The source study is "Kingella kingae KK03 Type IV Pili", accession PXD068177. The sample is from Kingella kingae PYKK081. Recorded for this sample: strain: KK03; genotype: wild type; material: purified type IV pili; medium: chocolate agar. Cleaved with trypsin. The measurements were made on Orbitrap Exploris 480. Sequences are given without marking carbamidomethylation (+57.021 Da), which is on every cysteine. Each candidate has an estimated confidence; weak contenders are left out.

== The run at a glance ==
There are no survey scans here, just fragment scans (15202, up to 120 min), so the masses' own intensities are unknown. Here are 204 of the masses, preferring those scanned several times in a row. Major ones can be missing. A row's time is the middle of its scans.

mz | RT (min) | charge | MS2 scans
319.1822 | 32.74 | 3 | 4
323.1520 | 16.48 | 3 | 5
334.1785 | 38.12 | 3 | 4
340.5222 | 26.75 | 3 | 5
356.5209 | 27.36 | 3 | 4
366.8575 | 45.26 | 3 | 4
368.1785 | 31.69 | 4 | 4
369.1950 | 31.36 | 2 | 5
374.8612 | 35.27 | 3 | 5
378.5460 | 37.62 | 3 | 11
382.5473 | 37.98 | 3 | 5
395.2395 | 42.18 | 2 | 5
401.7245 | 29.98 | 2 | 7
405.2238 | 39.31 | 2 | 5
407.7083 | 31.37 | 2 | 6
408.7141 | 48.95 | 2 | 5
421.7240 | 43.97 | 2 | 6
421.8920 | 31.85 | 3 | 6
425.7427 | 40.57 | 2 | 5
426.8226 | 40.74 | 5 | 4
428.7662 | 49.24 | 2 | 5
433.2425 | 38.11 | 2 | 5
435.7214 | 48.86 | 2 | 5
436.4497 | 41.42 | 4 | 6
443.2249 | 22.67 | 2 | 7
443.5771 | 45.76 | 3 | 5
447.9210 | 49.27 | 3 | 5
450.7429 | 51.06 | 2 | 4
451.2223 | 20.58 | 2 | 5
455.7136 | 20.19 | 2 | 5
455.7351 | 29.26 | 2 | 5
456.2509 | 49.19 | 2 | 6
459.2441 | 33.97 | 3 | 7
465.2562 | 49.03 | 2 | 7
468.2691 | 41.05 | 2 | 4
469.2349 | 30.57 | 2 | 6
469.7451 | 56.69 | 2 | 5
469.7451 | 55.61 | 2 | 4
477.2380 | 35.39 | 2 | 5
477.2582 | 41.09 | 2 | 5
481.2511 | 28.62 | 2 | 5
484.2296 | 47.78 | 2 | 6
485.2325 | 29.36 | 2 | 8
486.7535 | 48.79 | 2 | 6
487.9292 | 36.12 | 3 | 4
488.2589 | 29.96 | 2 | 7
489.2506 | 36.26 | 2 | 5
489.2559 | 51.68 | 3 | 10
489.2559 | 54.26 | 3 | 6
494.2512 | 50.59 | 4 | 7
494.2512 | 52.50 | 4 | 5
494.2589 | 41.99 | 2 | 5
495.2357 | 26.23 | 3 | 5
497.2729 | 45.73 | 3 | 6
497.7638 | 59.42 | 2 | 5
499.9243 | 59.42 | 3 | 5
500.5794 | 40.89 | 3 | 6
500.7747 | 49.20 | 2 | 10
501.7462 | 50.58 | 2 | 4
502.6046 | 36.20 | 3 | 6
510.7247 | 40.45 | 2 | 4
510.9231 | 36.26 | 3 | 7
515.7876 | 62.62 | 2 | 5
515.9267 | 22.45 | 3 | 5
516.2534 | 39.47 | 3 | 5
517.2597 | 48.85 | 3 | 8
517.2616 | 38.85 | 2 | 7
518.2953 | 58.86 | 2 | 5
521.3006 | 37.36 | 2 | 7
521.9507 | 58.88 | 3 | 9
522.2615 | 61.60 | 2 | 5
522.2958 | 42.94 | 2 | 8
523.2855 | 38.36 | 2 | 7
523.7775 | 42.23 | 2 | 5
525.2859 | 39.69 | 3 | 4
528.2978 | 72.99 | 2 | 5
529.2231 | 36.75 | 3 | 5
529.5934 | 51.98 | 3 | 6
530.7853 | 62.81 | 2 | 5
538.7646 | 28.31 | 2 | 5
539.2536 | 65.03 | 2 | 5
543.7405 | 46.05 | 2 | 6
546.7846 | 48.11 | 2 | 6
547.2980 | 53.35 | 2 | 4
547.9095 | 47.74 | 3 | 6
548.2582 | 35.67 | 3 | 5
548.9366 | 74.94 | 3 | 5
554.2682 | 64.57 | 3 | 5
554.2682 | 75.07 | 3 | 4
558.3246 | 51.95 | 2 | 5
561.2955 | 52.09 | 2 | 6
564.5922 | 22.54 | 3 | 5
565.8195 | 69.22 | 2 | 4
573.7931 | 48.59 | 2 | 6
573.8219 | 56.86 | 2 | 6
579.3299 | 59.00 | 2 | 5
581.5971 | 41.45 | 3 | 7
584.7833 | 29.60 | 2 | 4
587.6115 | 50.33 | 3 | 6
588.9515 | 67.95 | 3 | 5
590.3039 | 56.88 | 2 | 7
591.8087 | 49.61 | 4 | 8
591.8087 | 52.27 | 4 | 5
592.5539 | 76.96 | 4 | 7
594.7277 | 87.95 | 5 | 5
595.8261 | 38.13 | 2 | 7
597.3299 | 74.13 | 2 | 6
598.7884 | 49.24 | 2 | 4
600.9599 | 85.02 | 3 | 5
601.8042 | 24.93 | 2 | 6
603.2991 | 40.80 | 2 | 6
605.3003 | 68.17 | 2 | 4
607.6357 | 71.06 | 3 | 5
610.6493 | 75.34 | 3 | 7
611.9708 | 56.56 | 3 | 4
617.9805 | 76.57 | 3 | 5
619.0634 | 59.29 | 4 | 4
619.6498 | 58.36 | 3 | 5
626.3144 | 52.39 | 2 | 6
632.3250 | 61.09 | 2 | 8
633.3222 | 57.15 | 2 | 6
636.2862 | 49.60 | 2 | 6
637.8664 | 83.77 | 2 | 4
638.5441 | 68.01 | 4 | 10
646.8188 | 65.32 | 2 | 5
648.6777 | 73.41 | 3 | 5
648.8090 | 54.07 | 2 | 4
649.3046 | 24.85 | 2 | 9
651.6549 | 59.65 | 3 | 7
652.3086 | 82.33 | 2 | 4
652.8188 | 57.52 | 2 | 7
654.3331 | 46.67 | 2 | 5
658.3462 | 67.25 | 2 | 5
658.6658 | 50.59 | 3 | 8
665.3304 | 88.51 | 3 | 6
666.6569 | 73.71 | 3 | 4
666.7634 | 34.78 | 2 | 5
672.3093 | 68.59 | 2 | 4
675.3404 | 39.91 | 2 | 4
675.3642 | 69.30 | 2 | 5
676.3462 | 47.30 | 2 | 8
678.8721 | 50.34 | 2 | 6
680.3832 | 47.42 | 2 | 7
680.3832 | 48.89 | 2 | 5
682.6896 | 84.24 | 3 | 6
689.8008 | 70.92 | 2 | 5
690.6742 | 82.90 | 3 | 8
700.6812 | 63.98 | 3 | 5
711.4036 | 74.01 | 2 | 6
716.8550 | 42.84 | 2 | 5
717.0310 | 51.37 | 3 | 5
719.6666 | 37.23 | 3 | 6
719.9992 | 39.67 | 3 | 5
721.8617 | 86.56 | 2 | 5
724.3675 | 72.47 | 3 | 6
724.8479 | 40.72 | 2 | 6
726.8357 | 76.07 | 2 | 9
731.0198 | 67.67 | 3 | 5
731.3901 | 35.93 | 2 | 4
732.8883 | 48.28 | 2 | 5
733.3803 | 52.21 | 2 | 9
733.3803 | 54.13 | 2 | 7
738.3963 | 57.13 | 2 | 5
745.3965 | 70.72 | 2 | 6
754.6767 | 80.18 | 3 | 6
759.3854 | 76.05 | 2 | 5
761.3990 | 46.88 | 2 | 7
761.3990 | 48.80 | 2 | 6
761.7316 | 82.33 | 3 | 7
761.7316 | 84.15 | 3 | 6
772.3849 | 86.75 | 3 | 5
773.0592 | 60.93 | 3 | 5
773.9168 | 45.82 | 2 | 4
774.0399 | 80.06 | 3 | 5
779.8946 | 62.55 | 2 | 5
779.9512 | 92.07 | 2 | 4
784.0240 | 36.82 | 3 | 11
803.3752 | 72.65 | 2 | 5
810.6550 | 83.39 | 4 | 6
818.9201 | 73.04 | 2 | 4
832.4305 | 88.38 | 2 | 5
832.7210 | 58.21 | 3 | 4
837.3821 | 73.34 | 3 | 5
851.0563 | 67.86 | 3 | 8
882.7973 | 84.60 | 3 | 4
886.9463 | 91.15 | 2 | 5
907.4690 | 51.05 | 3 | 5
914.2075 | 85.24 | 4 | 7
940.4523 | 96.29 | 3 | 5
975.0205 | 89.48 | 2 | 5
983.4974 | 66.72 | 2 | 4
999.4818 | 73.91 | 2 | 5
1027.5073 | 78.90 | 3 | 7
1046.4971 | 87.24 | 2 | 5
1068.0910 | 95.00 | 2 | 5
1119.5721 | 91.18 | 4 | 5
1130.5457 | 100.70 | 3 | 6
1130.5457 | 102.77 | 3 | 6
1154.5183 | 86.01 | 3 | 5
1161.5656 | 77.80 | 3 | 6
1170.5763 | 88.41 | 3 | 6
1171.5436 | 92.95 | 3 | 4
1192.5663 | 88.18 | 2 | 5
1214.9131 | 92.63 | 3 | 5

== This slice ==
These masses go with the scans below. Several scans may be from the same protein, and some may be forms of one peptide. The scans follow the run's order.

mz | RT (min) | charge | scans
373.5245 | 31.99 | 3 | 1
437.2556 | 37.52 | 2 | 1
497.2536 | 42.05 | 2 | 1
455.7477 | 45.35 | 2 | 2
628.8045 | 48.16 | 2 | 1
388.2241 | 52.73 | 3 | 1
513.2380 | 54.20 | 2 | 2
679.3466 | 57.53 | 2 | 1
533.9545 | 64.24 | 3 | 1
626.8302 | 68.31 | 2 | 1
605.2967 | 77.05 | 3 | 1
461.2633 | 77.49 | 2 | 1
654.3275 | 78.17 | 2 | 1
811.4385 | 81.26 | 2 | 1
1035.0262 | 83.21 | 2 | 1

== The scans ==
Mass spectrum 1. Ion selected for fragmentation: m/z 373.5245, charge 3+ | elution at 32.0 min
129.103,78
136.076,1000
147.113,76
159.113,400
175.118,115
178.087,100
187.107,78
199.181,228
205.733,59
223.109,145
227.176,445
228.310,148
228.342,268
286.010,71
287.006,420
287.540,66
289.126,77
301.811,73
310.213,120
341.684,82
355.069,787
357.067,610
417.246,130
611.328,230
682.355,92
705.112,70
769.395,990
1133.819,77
Sequence: YSVSAGHIER (99%)
Annotated peaks: immonium Y = 136.076, y(1)+ = 175.118, a(2)+ = 223.109, y(6)++ = 341.684, y(3)+ = 417.246, y(5)+ = 611.328, y(6)+ = 682.355, y(7)+ = 769.395

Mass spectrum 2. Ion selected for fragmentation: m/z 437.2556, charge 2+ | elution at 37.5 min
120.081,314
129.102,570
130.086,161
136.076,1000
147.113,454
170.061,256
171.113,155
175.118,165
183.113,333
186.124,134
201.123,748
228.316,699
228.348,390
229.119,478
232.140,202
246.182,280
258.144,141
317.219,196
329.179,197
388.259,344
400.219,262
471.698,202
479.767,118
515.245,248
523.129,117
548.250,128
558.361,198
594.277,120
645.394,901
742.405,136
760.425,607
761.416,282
Sequence: LDSAVAAVK (99%)
Annotated peaks: y(1)-H2O+ = 129.102, y(1)-NH3+ = 130.086, y(1)+ = 147.113, int. AV = 171.113, a(2)+ = 201.123, b(2)+ = 229.119, y(2)+ = 246.182, int. SAV = 258.144, y(3)+ = 317.219, y(4)+ = 388.259, y(6)+ = 558.361, y(7)+ = 645.394, y(8)-H2O+ = 742.405, y(8)+ = 760.425

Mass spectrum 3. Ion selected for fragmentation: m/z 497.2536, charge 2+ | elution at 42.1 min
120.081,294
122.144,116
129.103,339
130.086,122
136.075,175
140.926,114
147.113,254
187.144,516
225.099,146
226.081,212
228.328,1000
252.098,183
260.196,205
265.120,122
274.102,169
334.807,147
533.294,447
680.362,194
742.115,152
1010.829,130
Sequence: QNAFSGELK (99%)
Annotated peaks: immonium F = 120.081, y(1)-H2O+ = 129.103, y(1)-NH3+ = 130.086, y(1)+ = 147.113, b(2)-H2O+ = 225.099, b(2)-NH3+ = 226.081, y(2)+ = 260.196, int. SGE = 274.102, y(5)+ = 533.294, y(6)+ = 680.362

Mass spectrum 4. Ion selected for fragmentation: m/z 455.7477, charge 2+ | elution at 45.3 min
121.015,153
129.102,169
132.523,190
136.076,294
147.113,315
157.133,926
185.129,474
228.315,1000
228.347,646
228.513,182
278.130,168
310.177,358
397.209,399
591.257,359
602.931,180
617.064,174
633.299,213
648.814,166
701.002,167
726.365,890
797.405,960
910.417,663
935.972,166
Sequence: LADTLSYK (99%)
Annotated peaks: y(1)-H2O+ = 129.102, immonium Y = 136.076, y(1)+ = 147.113, a(2)+ = 157.133, b(2)+ = 185.129, y(2)+ = 310.177, y(3)+ = 397.209, y(6)+ = 726.365, y(7)+ = 797.405

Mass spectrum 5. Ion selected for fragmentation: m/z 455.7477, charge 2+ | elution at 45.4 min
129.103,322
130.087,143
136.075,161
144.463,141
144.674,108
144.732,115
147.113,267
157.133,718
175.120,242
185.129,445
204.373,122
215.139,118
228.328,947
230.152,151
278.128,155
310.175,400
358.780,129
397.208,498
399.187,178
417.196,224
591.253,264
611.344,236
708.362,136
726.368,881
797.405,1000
The same precursor as scan 4 and at about the same time. Shared peaks include that scan's b(2)+, y(1)+, y(2)+, y(3)+, y(6)+ and y(7)+.
Sequence: LADTLSYK (99%)
Annotated peaks: y(1)-H2O+ = 129.103, y(1)-NH3+ = 130.087, immonium Y = 136.075, y(1)+ = 147.113, a(2)+ = 157.133, b(2)+ = 185.129, int. TL = 215.139, y(2)+ = 310.175, y(3)+ = 397.208, int. DTLS = 417.196, y(5)+ = 611.344, y(6)-H2O+ = 708.362, y(6)+ = 726.368, y(7)+ = 797.405

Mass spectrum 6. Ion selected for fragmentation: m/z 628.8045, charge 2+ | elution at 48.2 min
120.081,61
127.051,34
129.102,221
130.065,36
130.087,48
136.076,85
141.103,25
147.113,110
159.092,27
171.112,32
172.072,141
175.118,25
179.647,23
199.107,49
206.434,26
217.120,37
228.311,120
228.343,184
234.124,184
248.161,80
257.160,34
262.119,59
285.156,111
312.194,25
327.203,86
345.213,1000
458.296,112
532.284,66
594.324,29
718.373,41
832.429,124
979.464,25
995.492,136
Sequence: NFYNSVSAQAR (99%)
Annotated peaks: immonium F = 120.081, immonium Y = 136.076, y(1)+ = 175.118, a(2)+ = 234.124, b(2)+ = 262.119, y(5)+ = 532.284, y(8)+ = 832.429, y(9)+ = 995.492

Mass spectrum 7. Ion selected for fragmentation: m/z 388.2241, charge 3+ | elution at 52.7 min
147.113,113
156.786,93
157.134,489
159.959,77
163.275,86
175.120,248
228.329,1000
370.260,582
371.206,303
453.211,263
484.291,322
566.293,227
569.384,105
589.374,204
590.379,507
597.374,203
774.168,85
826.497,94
Sequence: VRDLIIYDR (99%)
Annotated peaks: y(1)+ = 175.120, b(3)+ = 371.206, y(3)+ = 453.211, b(4)+ = 484.291, y(4)+ = 566.293, b(5)+ = 597.374

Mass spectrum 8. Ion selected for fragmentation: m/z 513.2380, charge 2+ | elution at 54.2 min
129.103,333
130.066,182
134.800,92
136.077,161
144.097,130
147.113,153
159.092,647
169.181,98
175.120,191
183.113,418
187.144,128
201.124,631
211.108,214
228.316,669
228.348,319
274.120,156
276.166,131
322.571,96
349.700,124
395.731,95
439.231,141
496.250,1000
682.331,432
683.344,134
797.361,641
Sequence: EVDWGYTR (99%)
Annotated peaks: immonium Y = 136.077, immonium W = 159.092, y(1)+ = 175.120, a(2)+ = 201.124, b(2)-H2O+ = 211.108, y(2)+ = 276.166, y(3)+ = 439.231, y(4)+ = 496.250, y(5)+ = 682.331, y(6)+ = 797.361

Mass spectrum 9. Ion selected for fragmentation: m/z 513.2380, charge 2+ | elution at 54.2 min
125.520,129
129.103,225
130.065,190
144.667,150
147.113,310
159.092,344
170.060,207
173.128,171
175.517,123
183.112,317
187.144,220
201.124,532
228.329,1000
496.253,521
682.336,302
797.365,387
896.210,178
The same precursor as scan 8 and at about the same time. Shared peaks include scan 8's y(4)+, y(5)+ and y(6)+.
Sequence: EVDWGYTR (90%)
Annotated peaks: immonium W = 159.092, a(2)+ = 201.124, y(4)+ = 496.253, y(5)+ = 682.336, y(6)+ = 797.365

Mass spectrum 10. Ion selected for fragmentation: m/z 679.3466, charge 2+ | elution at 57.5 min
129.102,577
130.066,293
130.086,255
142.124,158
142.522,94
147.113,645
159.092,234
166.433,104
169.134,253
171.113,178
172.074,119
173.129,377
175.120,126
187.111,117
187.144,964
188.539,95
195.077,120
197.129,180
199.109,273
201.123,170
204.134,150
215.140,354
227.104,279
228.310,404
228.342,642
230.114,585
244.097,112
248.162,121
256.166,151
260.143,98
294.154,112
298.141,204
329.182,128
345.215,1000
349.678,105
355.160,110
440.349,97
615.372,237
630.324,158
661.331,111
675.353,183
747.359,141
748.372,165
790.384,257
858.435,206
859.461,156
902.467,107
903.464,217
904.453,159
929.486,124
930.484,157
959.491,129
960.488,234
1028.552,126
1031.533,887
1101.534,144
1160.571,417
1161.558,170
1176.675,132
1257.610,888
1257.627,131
Sequence: no confident match

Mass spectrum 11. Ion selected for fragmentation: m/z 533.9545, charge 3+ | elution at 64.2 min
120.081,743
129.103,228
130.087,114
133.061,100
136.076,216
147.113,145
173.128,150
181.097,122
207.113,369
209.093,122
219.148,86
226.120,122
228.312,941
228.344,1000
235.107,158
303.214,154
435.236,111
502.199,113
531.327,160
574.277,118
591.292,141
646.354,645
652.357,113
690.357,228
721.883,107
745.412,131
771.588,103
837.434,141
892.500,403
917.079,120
Sequence: QPAPQSVFVDLDRK (99%)
Annotated peaks: immonium F = 120.081, y(1)-H2O+ = 129.103, y(1)-NH3+ = 130.087, y(1)+ = 147.113, b(2)-NH3+ = 209.093, b(2)+ = 226.120, y(2)+ = 303.214, y(4)+ = 531.327, b(6)-H2O+ = 591.292, y(5)+ = 646.354, y(11)++ = 652.357, b(7)-H2O+ = 690.357, y(6)+ = 745.412, b(8)-H2O+ = 837.434, y(7)+ = 892.500

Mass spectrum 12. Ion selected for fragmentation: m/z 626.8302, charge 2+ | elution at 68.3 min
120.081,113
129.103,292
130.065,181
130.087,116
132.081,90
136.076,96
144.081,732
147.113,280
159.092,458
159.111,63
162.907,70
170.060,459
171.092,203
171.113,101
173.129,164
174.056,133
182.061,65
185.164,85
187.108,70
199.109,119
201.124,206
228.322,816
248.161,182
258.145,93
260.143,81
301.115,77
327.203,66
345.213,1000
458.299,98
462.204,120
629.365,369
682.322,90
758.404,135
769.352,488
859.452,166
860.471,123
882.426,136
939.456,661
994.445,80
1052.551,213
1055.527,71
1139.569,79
Sequence: LSLGLSYETNR (99%)
Annotated peaks: immonium Y = 136.076, a(2)+ = 173.129, b(2)+ = 201.124, int. SLG = 258.145, y(5)+ = 682.322, y(6)+ = 769.352, y(7)+ = 882.426, y(8)+ = 939.456, y(9)+ = 1052.551, y(10)+ = 1139.569

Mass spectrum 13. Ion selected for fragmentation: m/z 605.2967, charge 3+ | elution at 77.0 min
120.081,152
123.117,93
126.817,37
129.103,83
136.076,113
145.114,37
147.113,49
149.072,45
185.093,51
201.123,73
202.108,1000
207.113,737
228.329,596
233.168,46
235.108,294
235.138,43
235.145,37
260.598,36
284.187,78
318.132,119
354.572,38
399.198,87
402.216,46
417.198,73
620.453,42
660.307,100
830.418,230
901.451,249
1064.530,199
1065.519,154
Sequence: SFVTTDVYAGLNFHDK (90%)
Annotated peaks: immonium F = 120.081, y(1)-H2O+ = 129.103, immonium Y = 136.076, y(1)+ = 147.113, int. VT = 201.123, a(2)+ = 207.113, b(2)+ = 235.108, int. TTD = 318.132, y(3)+ = 399.198, int. VTTD = 417.198, y(5)+ = 660.307, y(7)+ = 830.418, y(8)+ = 901.451, y(9)+ = 1064.530

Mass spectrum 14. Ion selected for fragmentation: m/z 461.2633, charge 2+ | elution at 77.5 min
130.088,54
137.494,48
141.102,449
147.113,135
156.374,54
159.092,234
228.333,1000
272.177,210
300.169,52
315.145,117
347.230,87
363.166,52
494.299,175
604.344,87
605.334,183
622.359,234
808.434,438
Sequence: IWQFSLK (95%)
Annotated peaks: y(1)-NH3+ = 130.088, y(1)+ = 147.113, immonium W = 159.092, a(2)+ = 272.177, b(2)+ = 300.169, int. WQ = 315.145, y(3)+ = 347.230, int. QFS = 363.166, y(4)+ = 494.299, y(5)-H2O+ = 604.344, y(5)-NH3+ = 605.334, y(5)+ = 622.359, y(6)+ = 808.434

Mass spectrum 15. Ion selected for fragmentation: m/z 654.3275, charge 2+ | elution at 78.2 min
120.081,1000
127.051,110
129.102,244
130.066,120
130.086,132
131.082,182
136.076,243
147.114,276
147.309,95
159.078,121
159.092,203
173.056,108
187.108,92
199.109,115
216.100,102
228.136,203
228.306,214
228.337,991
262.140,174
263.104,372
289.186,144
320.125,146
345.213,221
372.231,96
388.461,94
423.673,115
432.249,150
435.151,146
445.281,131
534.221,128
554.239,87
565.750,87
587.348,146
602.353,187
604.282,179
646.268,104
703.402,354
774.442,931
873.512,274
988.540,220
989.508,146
Sequence: GDFDVATGLGIDK (99%)
Annotated peaks: immonium F = 120.081, y(1)-H2O+ = 129.102, y(1)-NH3+ = 130.086, int. TG-CO = 131.082, y(1)+ = 147.114, int. TG = 159.078, b(2)+ = 173.056, int. GLG = 228.136, y(2)+ = 262.140, int. DF = 263.104, b(3)+ = 320.125, y(4)+ = 432.249, b(4)+ = 435.151, b(5)+ = 534.221, y(6)+ = 602.353, y(7)+ = 703.402, y(8)+ = 774.442, y(9)+ = 873.512, y(10)+ = 988.540

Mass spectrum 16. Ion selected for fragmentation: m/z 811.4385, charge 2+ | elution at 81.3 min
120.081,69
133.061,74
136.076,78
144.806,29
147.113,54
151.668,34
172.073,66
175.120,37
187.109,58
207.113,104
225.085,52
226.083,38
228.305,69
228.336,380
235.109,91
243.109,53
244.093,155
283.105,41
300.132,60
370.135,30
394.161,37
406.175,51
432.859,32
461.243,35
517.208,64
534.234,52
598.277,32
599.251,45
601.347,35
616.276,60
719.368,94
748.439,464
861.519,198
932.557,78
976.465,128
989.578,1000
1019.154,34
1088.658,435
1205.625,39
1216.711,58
Sequence: SFGNQVGALPYTVIR (99%)
Annotated peaks: immonium F = 120.081, immonium Y = 136.076, int. GN = 172.073, y(1)+ = 175.120, a(2)+ = 207.113, b(2)+ = 235.109, int. NQ = 243.109, int. GNQ = 300.132, b(4)+ = 406.175, int. PYTV = 461.243, b(5)-NH3+ = 517.208, b(5)+ = 534.234, b(6)-NH3+ = 616.276, y(6)+ = 748.439, y(7)+ = 861.519, y(8)+ = 932.557, y(9)+ = 989.578, y(10)+ = 1088.658, y(11)+ = 1216.711

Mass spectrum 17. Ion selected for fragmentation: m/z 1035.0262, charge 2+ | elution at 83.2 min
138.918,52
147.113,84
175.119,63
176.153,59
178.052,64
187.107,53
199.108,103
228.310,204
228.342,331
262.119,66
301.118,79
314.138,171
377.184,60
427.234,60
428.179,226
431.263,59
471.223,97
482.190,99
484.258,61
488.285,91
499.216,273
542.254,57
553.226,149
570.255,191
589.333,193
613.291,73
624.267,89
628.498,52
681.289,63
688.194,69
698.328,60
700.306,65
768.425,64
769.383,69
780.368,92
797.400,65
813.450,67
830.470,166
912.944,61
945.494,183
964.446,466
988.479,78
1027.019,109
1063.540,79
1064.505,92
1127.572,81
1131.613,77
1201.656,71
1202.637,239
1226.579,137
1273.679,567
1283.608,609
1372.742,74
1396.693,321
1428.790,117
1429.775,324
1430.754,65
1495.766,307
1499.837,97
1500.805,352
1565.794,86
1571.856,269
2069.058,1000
Sequence: FNQALVLGYVPSANQEYR (99%)
Annotated peaks: y(1)+ = 175.119, b(2)+ = 262.119, int. NQAL = 427.234, b(7)-H2O+ = 768.425, y(6)+ = 780.368, y(8)+ = 964.446, b(11)+ = 1202.637, y(10)+ = 1226.579, y(11)+ = 1283.608, y(12)+ = 1396.693, y(13)+ = 1495.766, prec+ = 2069.058

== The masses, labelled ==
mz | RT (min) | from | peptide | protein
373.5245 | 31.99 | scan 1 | YSVSAGHIER | Outer membrane cobalamin receptor protein (A0AAX2J408)
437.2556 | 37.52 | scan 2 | LDSAVAAVK | Thiol-disulfide oxidoreductase resA (A0AAX2J290)
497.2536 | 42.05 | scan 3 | QNAFSGELK | Outer membrane cobalamin receptor protein (A0AAX2J408)
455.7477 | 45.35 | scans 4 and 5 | LADTLSYK | Outer membrane cobalamin receptor protein (A0AAX2J408)
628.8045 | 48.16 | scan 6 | NFYNSVSAQAR | Outer membrane cobalamin receptor protein (A0AAX2J408)
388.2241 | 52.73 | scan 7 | VRDLIIYDR | Outer membrane cobalamin receptor protein (A0AAX2J408)
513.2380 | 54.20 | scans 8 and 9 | EVDWGYTR | Outer membrane cobalamin receptor protein (A0AAX2J408)
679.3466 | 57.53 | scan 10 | unknown | -
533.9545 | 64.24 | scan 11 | QPAPQSVFVDLDRK | Outer membrane cobalamin receptor protein (A0AAX2J408)
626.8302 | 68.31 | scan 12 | LSLGLSYETNR | Outer membrane cobalamin receptor protein (A0AAX2J408)
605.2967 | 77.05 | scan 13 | SFVTTDVYAGLNFHDK | Outer membrane cobalamin receptor protein (A0AAX2J408)
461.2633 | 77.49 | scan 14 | IWQFSLK | Outer membrane cobalamin receptor protein (A0AAX2J408)
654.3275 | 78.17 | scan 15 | GDFDVATGLGIDK | Outer membrane cobalamin receptor protein (A0AAX2J408)
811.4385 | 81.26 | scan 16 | SFGNQVGALPYTVIR | Thiol-disulfide oxidoreductase resA (A0AAX2J290)
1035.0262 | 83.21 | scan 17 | FNQALVLGYVPSANQEYR | Outer membrane cobalamin receptor protein (A0AAX2J408)

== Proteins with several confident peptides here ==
- Scans 1, 3, 4, 5, 6, 7, 8, 9, 11, 12, 13, 14, 15 and 17: 12 peptides of Outer membrane cobalamin receptor protein (NCTC10529_01356, A0AAX2J408). These scans cover residues 88-98, 123-148, 211-231, 281-288, 295-305, 346-354, 365-374, 453-461, 557-569 and 575-590 of its 638 residues.
- Scans 2 and 16: 2 peptides of Thiol-disulfide oxidoreductase resA (resA_2, A0AAX2J290). These scans cover residues 114-128 and 147-155 of its 161 residues.